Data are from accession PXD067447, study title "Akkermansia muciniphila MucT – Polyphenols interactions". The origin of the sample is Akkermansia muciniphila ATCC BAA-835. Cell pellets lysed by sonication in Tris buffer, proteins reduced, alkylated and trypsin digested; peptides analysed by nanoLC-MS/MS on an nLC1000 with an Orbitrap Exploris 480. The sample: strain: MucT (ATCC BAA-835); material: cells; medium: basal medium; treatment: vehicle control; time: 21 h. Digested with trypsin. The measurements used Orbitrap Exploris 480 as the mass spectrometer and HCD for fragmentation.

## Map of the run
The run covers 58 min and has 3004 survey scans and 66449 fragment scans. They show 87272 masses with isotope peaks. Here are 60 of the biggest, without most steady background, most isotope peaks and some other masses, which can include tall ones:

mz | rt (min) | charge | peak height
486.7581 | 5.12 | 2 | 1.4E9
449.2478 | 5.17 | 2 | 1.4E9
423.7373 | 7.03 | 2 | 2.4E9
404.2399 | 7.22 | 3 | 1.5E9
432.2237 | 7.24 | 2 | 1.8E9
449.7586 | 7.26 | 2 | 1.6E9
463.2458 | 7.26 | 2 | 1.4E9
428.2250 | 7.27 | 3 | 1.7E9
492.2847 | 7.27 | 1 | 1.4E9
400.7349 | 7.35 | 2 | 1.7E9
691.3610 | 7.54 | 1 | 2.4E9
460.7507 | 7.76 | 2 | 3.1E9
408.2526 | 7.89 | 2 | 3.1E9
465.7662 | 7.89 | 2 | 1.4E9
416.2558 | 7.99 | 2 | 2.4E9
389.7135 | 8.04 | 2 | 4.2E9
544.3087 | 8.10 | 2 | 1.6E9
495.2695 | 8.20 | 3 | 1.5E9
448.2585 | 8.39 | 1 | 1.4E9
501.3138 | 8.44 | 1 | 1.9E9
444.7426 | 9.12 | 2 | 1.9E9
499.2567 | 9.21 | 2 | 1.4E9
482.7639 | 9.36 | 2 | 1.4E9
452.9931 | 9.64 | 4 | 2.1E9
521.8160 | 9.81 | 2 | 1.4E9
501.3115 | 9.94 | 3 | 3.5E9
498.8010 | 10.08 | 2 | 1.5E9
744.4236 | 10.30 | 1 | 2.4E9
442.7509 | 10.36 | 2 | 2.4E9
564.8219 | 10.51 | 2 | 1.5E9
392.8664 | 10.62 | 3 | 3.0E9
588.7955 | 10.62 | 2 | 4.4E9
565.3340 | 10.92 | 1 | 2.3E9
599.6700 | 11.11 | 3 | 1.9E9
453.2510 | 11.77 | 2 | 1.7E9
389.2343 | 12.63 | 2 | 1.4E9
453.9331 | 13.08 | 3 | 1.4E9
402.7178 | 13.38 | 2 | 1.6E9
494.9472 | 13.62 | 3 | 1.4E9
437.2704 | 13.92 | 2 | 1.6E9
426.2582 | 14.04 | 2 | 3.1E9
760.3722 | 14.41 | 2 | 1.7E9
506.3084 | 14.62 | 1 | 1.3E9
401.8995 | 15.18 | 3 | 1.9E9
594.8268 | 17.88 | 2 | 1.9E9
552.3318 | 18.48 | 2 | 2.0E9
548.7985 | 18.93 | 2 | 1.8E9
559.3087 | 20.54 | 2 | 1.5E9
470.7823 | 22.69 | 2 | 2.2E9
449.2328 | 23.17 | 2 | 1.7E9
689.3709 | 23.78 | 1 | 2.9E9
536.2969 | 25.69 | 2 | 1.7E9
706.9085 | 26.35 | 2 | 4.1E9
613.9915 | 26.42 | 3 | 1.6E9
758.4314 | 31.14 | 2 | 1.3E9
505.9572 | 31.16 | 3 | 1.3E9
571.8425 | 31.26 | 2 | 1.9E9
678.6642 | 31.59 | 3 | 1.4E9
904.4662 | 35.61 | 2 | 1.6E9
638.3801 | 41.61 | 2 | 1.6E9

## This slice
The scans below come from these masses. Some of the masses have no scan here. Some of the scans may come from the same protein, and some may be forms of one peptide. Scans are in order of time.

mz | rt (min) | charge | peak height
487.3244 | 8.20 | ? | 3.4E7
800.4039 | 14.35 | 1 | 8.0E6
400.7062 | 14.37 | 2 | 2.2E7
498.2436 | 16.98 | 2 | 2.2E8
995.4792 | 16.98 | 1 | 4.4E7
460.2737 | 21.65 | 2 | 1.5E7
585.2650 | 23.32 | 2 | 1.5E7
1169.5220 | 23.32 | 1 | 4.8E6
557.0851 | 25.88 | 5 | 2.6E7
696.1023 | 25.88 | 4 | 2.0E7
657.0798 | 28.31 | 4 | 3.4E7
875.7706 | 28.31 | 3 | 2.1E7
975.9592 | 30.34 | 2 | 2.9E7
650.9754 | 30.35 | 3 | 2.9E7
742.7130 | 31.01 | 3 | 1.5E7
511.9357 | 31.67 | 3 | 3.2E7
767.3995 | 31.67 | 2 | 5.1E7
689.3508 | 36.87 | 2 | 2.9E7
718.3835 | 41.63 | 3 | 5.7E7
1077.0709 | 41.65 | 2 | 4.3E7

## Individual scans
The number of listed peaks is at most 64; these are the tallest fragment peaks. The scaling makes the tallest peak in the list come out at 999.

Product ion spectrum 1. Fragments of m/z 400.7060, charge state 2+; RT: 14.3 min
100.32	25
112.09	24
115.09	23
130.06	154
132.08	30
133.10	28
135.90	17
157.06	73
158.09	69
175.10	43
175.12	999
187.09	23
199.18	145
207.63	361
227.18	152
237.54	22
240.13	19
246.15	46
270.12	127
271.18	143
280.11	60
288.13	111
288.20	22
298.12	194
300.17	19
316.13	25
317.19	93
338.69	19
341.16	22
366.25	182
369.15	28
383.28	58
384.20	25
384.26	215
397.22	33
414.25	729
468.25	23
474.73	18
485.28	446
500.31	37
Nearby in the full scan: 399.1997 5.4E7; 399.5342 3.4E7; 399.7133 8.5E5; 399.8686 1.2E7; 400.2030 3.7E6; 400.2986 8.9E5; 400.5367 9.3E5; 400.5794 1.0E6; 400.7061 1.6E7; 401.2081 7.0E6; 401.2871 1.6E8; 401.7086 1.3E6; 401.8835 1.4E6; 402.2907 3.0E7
Proposed peptides:
* EWAPAAR: very strong, 99%
Fragment ions: [(175.12, "y(1)"), (414.25, "y(4)"), (485.28, "y(5)"), (207.63, "y(4)++"), (298.12, "b(2)-H2O"), (288.13, "a(2)"), (317.19, "y(3)"), (158.09, "y(1)-NH3"), (246.15, "y(2)"), (397.22, "y(4)-NH3"), (369.15, "b(3)-H2O"), (316.13, "b(2)"), (112.09, "immonium R-NH3"), (468.25, "y(5)-NH3"), (300.17, "y(3)-NH3")]

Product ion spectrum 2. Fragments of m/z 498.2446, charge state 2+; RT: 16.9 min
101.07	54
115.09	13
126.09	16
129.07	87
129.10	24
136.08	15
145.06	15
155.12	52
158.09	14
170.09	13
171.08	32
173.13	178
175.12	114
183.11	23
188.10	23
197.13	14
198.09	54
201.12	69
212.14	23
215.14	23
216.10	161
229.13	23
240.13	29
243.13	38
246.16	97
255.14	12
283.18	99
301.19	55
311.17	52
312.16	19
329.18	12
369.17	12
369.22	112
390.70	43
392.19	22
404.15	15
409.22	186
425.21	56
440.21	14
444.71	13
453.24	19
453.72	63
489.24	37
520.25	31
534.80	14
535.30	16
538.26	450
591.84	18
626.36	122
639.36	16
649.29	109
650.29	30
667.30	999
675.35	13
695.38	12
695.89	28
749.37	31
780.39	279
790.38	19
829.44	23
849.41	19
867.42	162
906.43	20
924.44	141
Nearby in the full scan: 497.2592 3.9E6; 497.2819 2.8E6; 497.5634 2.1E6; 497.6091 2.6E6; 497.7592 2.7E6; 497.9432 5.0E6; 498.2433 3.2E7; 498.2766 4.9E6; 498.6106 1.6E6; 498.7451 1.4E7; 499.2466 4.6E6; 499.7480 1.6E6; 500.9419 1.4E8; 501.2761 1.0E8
Proposed peptides:
* AGSLEEYAR: very strong, 99%
Fragment ions: [(667.30, "y(5)"), (538.26, "y(4)"), (780.39, "y(6)"), (409.22, "y(3)"), (173.13, "SL-CO internal"), (867.42, "y(7)"), (216.10, "b(3)"), (924.44, "y(8)"), (175.12, "y(1)"), (649.29, "y(5)-H2O"), (246.16, "y(2)"), (129.07, "b(2)"), (201.12, "SL internal"), (453.72, "y(8)-H2O++"), (425.21, "y(7)-H2O++"), (301.19, "a(4)"), (101.07, "a(2)"), (198.09, "b(3)-H2O"), (311.17, "b(4)-H2O"), (390.70, "y(6)++"), (243.13, "LE internal"), (489.24, "p-H2O++"), (520.25, "y(4)-H2O"), (215.14, "LE-CO internal"), (229.13, "y(2)-NH3"), (183.11, "SL-H2O internal"), (188.10, "a(3)"), (392.19, "y(3)-NH3"), (906.43, "y(8)-H2O"), (849.41, "y(7)-H2O"), (145.06, "GS internal"), (136.08, "immonium Y"), (158.09, "y(1)-NH3"), (440.21, "b(5)-H2O"), (329.18, "b(4)")]

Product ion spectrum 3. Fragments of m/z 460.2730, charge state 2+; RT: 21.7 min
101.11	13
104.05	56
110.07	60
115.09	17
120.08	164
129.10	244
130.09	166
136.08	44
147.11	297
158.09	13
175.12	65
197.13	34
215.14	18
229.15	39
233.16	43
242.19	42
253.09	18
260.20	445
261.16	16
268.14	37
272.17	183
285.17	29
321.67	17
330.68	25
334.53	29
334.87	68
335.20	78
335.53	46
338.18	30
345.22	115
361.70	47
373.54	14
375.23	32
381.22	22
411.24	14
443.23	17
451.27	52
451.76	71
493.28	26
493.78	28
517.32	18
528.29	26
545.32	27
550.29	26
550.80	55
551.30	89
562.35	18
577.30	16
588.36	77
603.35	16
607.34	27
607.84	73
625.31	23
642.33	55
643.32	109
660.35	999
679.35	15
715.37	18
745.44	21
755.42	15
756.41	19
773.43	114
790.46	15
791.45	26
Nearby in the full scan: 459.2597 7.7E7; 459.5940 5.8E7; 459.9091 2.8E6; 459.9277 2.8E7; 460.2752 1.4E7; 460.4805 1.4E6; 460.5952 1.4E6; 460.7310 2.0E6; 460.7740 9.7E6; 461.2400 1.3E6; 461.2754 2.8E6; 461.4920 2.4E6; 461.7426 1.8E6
Proposed peptides:
* QRLFDLK: strong, 95%
Fragment ions: [(660.35, "b(5)"), (260.20, "y(2)"), (147.11, "y(1)"), (129.10, "y(1)-H2O"), (130.09, "y(1)-NH3"), (120.08, "immonium F"), (773.43, "b(6)"), (643.32, "b(5)-NH3"), (642.33, "b(5)-H2O"), (451.27, "p-H2O++"), (233.16, "LF-CO internal"), (242.19, "y(2)-H2O"), (268.14, "b(2)-NH3"), (285.17, "b(2)"), (545.32, "b(4)"), (528.29, "b(4)-NH3"), (330.68, "b(5)++"), (381.22, "b(3)-NH3"), (745.44, "a(6)"), (756.41, "b(6)-NH3"), (517.32, "a(4)"), (321.67, "b(5)-H2O++"), (261.16, "LF internal"), (755.42, "b(6)-H2O"), (101.11, "immonium K")]

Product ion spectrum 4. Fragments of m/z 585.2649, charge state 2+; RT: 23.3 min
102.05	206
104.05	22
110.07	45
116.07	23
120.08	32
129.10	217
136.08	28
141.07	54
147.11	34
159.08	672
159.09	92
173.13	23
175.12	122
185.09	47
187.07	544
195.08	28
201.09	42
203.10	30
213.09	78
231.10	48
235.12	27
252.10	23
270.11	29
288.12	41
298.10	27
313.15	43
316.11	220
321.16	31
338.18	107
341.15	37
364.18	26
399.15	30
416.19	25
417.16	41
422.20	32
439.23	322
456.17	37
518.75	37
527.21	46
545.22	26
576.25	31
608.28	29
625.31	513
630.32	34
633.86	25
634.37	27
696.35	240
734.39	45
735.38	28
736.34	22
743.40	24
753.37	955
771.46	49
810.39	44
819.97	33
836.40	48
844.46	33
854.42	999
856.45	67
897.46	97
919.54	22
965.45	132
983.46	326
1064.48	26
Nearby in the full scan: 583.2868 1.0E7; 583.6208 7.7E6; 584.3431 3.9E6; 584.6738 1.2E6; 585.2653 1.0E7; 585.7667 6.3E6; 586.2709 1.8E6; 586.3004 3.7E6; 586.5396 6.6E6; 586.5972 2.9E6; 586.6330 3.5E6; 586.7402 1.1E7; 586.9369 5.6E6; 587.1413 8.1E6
Proposed peptides:
* DAETGAWTYR: very strong, 99%
Fragment ions: [(854.42, "y(7)"), (753.37, "y(6)"), (159.08, "a(2)"), (187.07, "b(2)"), (625.31, "y(4)"), (983.46, "y(8)"), (439.23, "y(3)"), (696.35, "y(5)"), (316.11, "b(3)"), (102.05, "immonium E"), (965.45, "y(8)-H2O"), (175.12, "y(1)"), (338.18, "y(2)"), (159.09, "immonium W"), (213.09, "ET-H2O internal"), (231.10, "ET internal"), (836.40, "y(7)-H2O"), (527.21, "b(6)-H2O"), (201.09, "AE internal"), (288.12, "a(3)"), (417.16, "b(4)"), (456.17, "b(5)-H2O"), (518.75, "y(9)-H2O++"), (422.20, "y(3)-NH3"), (321.16, "y(2)-NH3"), (203.10, "ET-CO internal"), (399.15, "b(4)-H2O"), (608.28, "y(4)-NH3"), (136.08, "immonium Y"), (298.10, "b(3)-H2O"), (545.22, "b(6)"), (736.34, "y(6)-NH3")]

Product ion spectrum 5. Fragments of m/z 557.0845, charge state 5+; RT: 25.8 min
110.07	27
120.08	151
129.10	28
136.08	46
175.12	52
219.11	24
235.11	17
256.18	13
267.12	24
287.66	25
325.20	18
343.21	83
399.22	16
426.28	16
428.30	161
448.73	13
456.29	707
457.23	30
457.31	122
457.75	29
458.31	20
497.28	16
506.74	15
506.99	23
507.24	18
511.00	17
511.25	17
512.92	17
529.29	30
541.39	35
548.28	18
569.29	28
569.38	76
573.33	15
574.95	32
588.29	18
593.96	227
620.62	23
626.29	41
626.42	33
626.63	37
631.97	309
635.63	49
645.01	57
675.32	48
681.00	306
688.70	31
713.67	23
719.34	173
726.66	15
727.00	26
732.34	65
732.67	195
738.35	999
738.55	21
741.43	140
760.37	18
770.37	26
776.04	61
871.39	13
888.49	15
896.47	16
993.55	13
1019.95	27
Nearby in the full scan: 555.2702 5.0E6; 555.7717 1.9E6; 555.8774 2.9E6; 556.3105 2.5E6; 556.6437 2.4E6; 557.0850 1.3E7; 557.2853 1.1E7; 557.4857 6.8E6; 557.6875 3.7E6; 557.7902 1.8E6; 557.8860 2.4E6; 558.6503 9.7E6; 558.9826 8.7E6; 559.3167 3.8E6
Proposed peptides:
* RVSLIGDFNGWNRESHPLERNER: very strong, 99%
Fragment ions: [(738.35, "y(18)+++"), (456.29, "b(4)"), (631.97, "y(15)+++"), (681.00, "y(16)+++"), (593.96, "y(14)+++"), (719.34, "y(17)+++"), (428.30, "a(4)"), (120.08, "b(2)-NH3++"), (741.43, "b(7)"), (343.21, "b(3)"), (569.38, "b(5)"), (776.04, "y(19)+++"), (175.12, "y(1)"), (541.39, "a(5)"), (574.95, "y(13)+++"), (457.23, "WNR internal"), (110.07, "immonium H"), (287.66, "y(4)++"), (325.20, "b(3)-H2O"), (760.37, "y(12)-NH3++"), (512.92, "y(12)+++"), (888.49, "b(8)"), (256.18, "b(2)"), (448.73, "y(7)-NH3++")]

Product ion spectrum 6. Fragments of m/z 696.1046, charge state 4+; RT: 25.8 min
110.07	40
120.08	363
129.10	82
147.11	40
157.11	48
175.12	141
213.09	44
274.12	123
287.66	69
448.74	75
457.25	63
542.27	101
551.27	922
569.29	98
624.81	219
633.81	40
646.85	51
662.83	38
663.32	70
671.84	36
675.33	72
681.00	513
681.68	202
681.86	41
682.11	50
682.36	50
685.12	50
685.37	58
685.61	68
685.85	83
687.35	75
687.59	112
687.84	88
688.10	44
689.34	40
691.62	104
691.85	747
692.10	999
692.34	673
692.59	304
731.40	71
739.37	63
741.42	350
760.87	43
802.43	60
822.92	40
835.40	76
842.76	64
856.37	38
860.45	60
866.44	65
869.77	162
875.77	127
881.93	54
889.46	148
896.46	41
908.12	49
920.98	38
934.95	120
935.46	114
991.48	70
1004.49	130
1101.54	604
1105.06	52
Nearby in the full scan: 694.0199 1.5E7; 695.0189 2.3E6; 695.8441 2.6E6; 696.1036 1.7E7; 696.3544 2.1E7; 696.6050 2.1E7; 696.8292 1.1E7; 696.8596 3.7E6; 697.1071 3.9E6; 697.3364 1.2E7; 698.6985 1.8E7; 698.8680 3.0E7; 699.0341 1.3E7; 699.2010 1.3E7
Same neutral mass as scan 5, at another charge and at about the same time. The peaks in common include that scan's b(7), y(1), y(4)++ and y(16)+++.
Proposed peptides:
* RVSLIGDFNGWNRESHPLERNER: strong, 90%
Fragment ions: [(692.10, "p-NH3++++ M+1"), (691.85, "p-NH3++++"), (692.34, "p-NH3++++ M+2"), (681.00, "y(16)+++"), (120.08, "b(2)-NH3++"), (741.42, "b(7)"), (692.59, "p-NH3++++ M+3"), (624.81, "y(10)-H2O++"), (869.77, "b(22)+++"), (175.12, "y(1)"), (875.77, "y(22)+++"), (934.95, "b(16)++"), (569.29, "y(9)++"), (448.74, "y(7)-NH3++"), (287.66, "y(4)++"), (866.44, "b(15)++"), (842.76, "y(21)+++"), (457.25, "y(7)++"), (881.93, "y(14)-NH3++"), (157.11, "y(1)-H2O"), (896.46, "y(7)-NH3"), (822.92, "b(14)++"), (110.07, "immonium H"), (633.81, "y(10)++"), (671.84, "b(12)-NH3++")]
Looks chimeric with: GSFPDSADLQEVK (2+, m/z 696.84): y(1) 147.11, y(6) 731.40, y(7) 802.43, y(8) 889.46, y(9) 1004.49, y(10) 1101.54

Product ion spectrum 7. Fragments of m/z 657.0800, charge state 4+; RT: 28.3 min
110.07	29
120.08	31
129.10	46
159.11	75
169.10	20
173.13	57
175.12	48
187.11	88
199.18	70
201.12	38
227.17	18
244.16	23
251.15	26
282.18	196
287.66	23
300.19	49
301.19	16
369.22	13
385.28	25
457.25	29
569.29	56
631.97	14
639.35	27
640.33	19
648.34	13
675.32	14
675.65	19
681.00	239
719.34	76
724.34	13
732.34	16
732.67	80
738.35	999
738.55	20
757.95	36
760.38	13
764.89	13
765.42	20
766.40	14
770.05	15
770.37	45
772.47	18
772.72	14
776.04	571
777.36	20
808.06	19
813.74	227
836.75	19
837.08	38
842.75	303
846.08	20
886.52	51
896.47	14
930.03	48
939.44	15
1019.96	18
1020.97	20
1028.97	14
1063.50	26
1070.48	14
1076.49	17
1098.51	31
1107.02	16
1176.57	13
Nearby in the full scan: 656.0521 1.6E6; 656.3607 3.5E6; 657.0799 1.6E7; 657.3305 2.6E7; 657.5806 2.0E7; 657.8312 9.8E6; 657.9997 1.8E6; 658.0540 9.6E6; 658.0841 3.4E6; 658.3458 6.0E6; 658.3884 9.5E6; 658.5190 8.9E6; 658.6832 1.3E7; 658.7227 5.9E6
Compared with scan 5, the neutral mass is about 156.10 Da lighter. Shared peaks include scan 5's y(1), y(4)++, y(15)+++, y(16)+++, y(17)+++, y(18)+++ and y(19)+++. Shifted by that mass: scan 5's b(3) to 187.11 (b(2) here), b(4) to 300.19 (b(3) here).
Proposed peptides:
* VSLIGDFNGWNRESHPLERNER: very strong, 99%
Fragment ions: [(738.35, "y(18)+++"), (776.04, "y(19)+++"), (842.75, "y(21)+++"), (681.00, "y(16)+++"), (813.74, "y(20)+++"), (282.18, "b(3)-H2O"), (187.11, "b(2)"), (719.34, "y(17)+++"), (159.11, "a(2)"), (199.18, "LI-CO internal"), (173.13, "SL-CO internal"), (569.29, "y(9)++"), (300.19, "b(3)"), (175.12, "y(1)"), (201.12, "SL internal"), (120.08, "immonium F"), (1098.51, "y(18)-NH3++"), (457.25, "y(7)++"), (110.07, "immonium H"), (287.66, "y(4)++"), (169.10, "b(2)-H2O"), (227.17, "LI internal"), (1107.02, "y(18)++"), (631.97, "y(15)+++"), (760.38, "y(12)-NH3++")]

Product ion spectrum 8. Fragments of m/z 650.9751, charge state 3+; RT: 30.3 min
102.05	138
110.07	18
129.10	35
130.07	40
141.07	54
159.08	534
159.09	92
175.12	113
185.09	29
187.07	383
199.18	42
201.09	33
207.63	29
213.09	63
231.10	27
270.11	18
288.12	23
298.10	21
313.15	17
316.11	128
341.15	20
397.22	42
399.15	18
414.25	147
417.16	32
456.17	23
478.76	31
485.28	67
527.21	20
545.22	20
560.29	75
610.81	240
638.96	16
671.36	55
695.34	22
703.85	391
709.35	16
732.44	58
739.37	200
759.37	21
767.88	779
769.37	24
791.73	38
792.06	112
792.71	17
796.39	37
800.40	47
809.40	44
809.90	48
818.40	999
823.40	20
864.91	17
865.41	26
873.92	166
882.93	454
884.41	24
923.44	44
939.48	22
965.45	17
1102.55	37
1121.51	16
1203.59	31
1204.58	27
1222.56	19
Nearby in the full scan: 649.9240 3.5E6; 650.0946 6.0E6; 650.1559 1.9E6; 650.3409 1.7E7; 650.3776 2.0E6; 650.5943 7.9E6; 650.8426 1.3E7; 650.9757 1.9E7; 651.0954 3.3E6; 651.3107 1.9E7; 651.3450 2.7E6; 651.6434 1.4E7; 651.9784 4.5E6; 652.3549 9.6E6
Relative to scan 4, the neutral mass is about 781.39 Da heavier. Recurring here: scan 4's b(2), b(3), b(4), b(6) and y(1).
Proposed peptides:
* DAETGAWTYREWAPAAR: very strong, 99%
Fragment ions: [(818.40, "y(14)++"), (767.88, "y(13)++"), (159.08, "a(2)"), (882.93, "y(15)++"), (703.85, "y(11)++"), (187.07, "b(2)"), (610.81, "y(10)++"), (739.37, "y(12)++"), (873.92, "y(15)-H2O++"), (414.25, "y(4)"), (102.05, "immonium E"), (316.11, "b(3)"), (175.12, "y(1)"), (159.09, "immonium W"), (560.29, "y(9)++"), (485.28, "y(5)"), (213.09, "ET-H2O internal"), (671.36, "y(6)"), (809.90, "y(14)-H2O++ M+1"), (800.40, "y(7)"), (809.40, "y(14)-H2O++"), (397.22, "y(4)-NH3"), (1102.55, "y(9)-NH3"), (201.09, "AE internal"), (417.16, "b(4)"), (478.76, "y(8)++"), (1203.59, "y(10)-NH3"), (207.63, "y(4)++"), (231.10, "ET internal"), (456.17, "b(5)-H2O"), (288.12, "a(3)"), (695.34, "y(11)-NH3++"), (939.48, "y(8)-NH3"), (759.37, "y(13)-NH3++"), (298.10, "b(3)-H2O"), (545.22, "b(6)"), (527.21, "b(6)-H2O"), (399.15, "b(4)-H2O")]

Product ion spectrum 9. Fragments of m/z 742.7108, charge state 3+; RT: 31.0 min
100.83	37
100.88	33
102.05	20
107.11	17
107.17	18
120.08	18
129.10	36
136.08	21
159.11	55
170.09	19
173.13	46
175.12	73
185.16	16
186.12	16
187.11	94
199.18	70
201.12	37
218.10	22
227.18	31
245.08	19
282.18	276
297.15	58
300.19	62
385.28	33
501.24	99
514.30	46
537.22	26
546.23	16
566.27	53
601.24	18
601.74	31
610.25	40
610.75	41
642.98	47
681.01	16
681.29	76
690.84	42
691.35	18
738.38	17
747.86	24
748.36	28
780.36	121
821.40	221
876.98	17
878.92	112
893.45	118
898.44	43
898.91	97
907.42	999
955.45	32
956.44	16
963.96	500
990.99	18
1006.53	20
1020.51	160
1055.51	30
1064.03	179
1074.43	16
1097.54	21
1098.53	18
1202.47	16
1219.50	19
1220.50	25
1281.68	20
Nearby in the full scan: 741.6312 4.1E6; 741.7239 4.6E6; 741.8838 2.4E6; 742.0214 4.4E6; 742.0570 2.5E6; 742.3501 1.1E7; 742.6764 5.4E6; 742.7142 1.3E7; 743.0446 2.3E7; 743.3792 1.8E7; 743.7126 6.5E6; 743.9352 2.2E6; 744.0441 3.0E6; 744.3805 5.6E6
Relative to scan 7, this peptide measures about 399.18 Da lighter. Shared peaks include that scan's b(2), b(3) and y(1). Shifted by that mass, divided by the ion's charge: scan 7's y(18)++ to 907.42 (y(15)++ here), y(19)+++ to 642.98 (y(16)+++ here).
Proposed peptides:
* VSLIGDFNGWNRESHPLER: very strong, 99%
Fragment ions: [(907.42, "y(15)++"), (963.96, "y(16)++"), (282.18, "b(3)-H2O"), (821.40, "y(13)++"), (1064.03, "y(18)++"), (1020.51, "y(17)++"), (878.92, "y(14)++"), (898.91, "y(15)-NH3++"), (187.11, "b(2)"), (175.12, "y(1)"), (199.18, "LI-CO internal"), (300.19, "b(3)"), (159.11, "a(2)"), (642.98, "y(16)+++"), (514.30, "y(4)"), (173.13, "SL-CO internal"), (690.84, "y(11)++"), (201.12, "SL internal"), (955.45, "y(16)-NH3++"), (227.18, "LI internal"), (1055.51, "y(18)-NH3++"), (748.36, "y(12)++ M+1"), (747.86, "y(12)++"), (102.05, "immonium E"), (120.08, "immonium F"), (738.38, "y(6)")]

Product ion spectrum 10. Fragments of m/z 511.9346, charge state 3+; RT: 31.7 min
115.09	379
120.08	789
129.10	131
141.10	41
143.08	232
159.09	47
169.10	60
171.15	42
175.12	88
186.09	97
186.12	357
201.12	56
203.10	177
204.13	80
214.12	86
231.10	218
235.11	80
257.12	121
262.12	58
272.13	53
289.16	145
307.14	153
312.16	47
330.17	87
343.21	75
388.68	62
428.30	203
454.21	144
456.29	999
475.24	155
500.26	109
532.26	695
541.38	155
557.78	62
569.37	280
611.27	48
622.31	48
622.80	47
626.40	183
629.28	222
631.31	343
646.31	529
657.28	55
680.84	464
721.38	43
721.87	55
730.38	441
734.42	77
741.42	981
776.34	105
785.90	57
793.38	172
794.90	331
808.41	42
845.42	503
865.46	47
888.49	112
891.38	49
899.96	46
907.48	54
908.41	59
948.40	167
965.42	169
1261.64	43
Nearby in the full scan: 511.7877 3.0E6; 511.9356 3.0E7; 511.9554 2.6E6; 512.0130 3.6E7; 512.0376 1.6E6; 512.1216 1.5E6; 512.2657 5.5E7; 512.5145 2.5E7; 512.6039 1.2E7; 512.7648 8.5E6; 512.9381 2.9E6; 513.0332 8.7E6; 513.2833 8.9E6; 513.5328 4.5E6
Relative to scan 5, the neutral mass is about 1247.60 Da lighter. Shared peaks include scan 5's b(3), b(4), b(5), b(7), b(8) and y(1).
Proposed peptides:
* RVSLIGDFNGWNR: very strong, 99%
Fragment ions: [(456.29, "b(4)"), (741.42, "b(7)"), (120.08, "b(2)-NH3++"), (532.26, "y(4)"), (646.31, "y(5)"), (569.37, "b(5)"), (629.28, "y(5)-NH3"), (428.30, "a(4)"), (626.40, "b(6)"), (793.38, "y(6)"), (965.42, "y(8)"), (948.40, "y(8)-NH3"), (475.24, "y(3)"), (541.38, "a(5)"), (289.16, "y(2)"), (888.49, "b(8)"), (776.34, "y(6)-NH3"), (175.12, "y(1)"), (343.21, "b(3)"), (388.68, "y(6)-NH3++"), (262.12, "FN internal"), (201.12, "SL internal"), (272.13, "y(2)-NH3"), (891.38, "y(7)-NH3"), (159.09, "immonium W")]

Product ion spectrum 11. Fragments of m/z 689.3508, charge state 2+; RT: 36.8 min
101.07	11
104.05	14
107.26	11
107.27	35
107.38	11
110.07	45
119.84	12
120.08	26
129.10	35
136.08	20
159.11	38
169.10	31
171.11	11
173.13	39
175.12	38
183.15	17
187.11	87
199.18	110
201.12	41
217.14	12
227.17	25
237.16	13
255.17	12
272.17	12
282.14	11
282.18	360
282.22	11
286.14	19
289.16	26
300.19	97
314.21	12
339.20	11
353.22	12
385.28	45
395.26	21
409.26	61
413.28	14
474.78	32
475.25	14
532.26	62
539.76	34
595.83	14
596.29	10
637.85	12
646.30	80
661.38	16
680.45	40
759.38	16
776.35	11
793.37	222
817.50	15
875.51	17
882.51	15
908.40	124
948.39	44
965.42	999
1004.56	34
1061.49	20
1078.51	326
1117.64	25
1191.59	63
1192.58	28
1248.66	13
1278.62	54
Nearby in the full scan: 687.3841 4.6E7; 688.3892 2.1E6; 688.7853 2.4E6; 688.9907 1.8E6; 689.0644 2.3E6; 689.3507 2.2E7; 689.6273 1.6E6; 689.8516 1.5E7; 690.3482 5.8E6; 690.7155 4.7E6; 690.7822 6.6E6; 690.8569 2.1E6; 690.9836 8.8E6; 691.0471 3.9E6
Relative to scan 10, this peptide measures about 156.09 Da lighter. The peaks in common include scan 10's y(1), y(2), y(4), y(5), y(6) and y(8). Moved by the same mass: that scan's b(4) to 300.19 (b(3) here), b(5) to 413.28 (b(4) here).
Proposed peptides:
* VSLIGDFNGWNR: very strong, 99%
Fragment ions: [(965.42, "y(8)"), (282.18, "b(3)-H2O"), (1078.51, "y(9)"), (793.37, "y(6)"), (908.40, "y(7)"), (199.18, "LI-CO internal"), (300.19, "b(3)"), (187.11, "b(2)"), (646.30, "y(5)"), (1191.59, "y(10)"), (532.26, "y(4)"), (1278.62, "y(11)"), (385.28, "a(4)"), (948.39, "y(8)-NH3"), (201.12, "SL internal"), (173.13, "SL-CO internal"), (175.12, "y(1)"), (159.11, "a(2)"), (539.76, "y(9)++"), (169.10, "b(2)-H2O"), (289.16, "y(2)"), (120.08, "immonium F"), (227.17, "LI internal"), (286.14, "IGD internal"), (413.28, "b(4)"), (314.21, "SLI internal"), (171.11, "IG internal"), (776.35, "y(6)-NH3"), (596.29, "y(10)++")]
Looks chimeric with: TIRIPVHMIETINKLMR (3+, m/z 689.07): y(5) 661.38, b(6) 680.45, b(7) 817.50, y(7) 875.51, y(8) 1004.56, y(9) 1117.64

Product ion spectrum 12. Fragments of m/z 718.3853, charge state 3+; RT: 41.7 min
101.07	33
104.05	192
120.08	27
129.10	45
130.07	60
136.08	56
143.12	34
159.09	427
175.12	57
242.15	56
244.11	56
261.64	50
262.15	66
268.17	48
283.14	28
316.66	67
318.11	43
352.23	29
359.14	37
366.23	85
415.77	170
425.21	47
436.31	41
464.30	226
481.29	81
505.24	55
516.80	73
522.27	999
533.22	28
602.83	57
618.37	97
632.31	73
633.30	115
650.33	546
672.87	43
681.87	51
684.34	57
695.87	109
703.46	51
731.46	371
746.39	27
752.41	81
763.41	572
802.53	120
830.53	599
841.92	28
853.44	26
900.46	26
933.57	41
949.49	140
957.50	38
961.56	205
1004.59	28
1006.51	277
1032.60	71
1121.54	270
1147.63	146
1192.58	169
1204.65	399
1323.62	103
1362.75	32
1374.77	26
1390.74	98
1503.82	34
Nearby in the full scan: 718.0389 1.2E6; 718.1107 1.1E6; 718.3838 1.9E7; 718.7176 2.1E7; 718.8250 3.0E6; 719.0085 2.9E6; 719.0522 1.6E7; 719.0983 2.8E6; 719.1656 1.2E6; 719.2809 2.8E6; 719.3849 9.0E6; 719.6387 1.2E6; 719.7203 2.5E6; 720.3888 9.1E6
Proposed peptides:
* RPPIPGLVMADGWLQPYSR: very strong, 99%
Fragment ions: [(522.27, "y(4)"), (830.53, "b(8)"), (763.41, "y(6)"), (650.33, "y(5)"), (159.09, "immonium W"), (1204.65, "b(12)"), (731.46, "b(7)"), (1006.51, "y(8)"), (1121.54, "y(9)"), (464.30, "b(4)"), (961.56, "b(9)"), (104.05, "immonium M"), (415.77, "b(8)++"), (1192.58, "y(10)"), (1147.63, "b(11)"), (949.49, "y(7)"), (802.53, "a(8)"), (633.30, "y(5)-NH3"), (695.87, "b(13)++"), (1323.62, "y(11)"), (1390.74, "b(13)"), (618.37, "b(6)"), (366.23, "b(7)++"), (481.29, "b(9)++"), (752.41, "b(14)++"), (516.80, "b(10)++"), (632.31, "y(5)-H2O"), (1032.60, "b(10)"), (316.66, "y(5)-H2O++"), (262.15, "y(2)"), (602.83, "b(12)++"), (175.12, "y(1)"), (136.08, "immonium Y"), (244.11, "GW internal"), (242.15, "LQ internal"), (505.24, "y(4)-NH3"), (703.46, "a(7)"), (261.64, "y(4)++"), (268.17, "IPG internal"), (425.21, "y(3)"), (318.11, "MAD internal"), (436.31, "a(4)"), (933.57, "a(9)"), (359.14, "DGW internal"), (1503.82, "b(14)"), (101.07, "immonium Q"), (746.39, "y(6)-NH3")]

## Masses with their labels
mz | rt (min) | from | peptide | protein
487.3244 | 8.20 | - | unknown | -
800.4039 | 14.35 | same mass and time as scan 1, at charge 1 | EWAPAAR | 1,4-alpha-glucan branching enzyme (B2UML3)
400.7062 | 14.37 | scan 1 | EWAPAAR | 1,4-alpha-glucan branching enzyme (B2UML3)
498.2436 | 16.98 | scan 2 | AGSLEEYAR | 1,4-alpha-glucan branching enzyme (B2UML3)
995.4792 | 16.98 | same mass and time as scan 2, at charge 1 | AGSLEEYAR | 1,4-alpha-glucan branching enzyme (B2UML3)
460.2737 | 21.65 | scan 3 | QRLFDLK | 1,4-alpha-glucan branching enzyme (B2UML3)
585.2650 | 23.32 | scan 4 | DAETGAWTYR | 1,4-alpha-glucan branching enzyme (B2UML3)
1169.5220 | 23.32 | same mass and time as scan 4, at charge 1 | DAETGAWTYR | 1,4-alpha-glucan branching enzyme (B2UML3)
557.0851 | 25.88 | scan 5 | RVSLIGDFNGWNRESHPLERNER | 1,4-alpha-glucan branching enzyme (B2UML3)
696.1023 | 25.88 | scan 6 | RVSLIGDFNGWNRESHPLERNER | 1,4-alpha-glucan branching enzyme (B2UML3)
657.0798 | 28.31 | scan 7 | VSLIGDFNGWNRESHPLERNER | 1,4-alpha-glucan branching enzyme (B2UML3)
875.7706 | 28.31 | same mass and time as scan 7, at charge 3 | VSLIGDFNGWNRESHPLERNER | 1,4-alpha-glucan branching enzyme (B2UML3)
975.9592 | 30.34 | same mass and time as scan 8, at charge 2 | DAETGAWTYREWAPAAR | 1,4-alpha-glucan branching enzyme (B2UML3)
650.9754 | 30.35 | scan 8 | DAETGAWTYREWAPAAR | 1,4-alpha-glucan branching enzyme (B2UML3)
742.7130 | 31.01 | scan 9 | VSLIGDFNGWNRESHPLER | 1,4-alpha-glucan branching enzyme (B2UML3)
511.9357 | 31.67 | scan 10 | RVSLIGDFNGWNR | 1,4-alpha-glucan branching enzyme (B2UML3)
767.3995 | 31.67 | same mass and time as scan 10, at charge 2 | RVSLIGDFNGWNR | 1,4-alpha-glucan branching enzyme (B2UML3)
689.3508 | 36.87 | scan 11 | VSLIGDFNGWNR | 1,4-alpha-glucan branching enzyme (B2UML3)
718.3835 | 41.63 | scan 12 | RPPIPGLVMADGWLQPYSR | 1,4-alpha-glucan branching enzyme (B2UML3)
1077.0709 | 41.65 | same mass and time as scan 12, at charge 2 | RPPIPGLVMADGWLQPYSR | 1,4-alpha-glucan branching enzyme (B2UML3)

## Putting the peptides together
- Scans 1, 2, 3, 4, 5, 6, 7, 8, 9, 10, 11 and 12: 11 peptides of 1,4-alpha-glucan branching enzyme (Amuc_1751, B2UML3). These scans cover residues 3-21, 27-33, 41-49 and 59-98 of its 678 residues.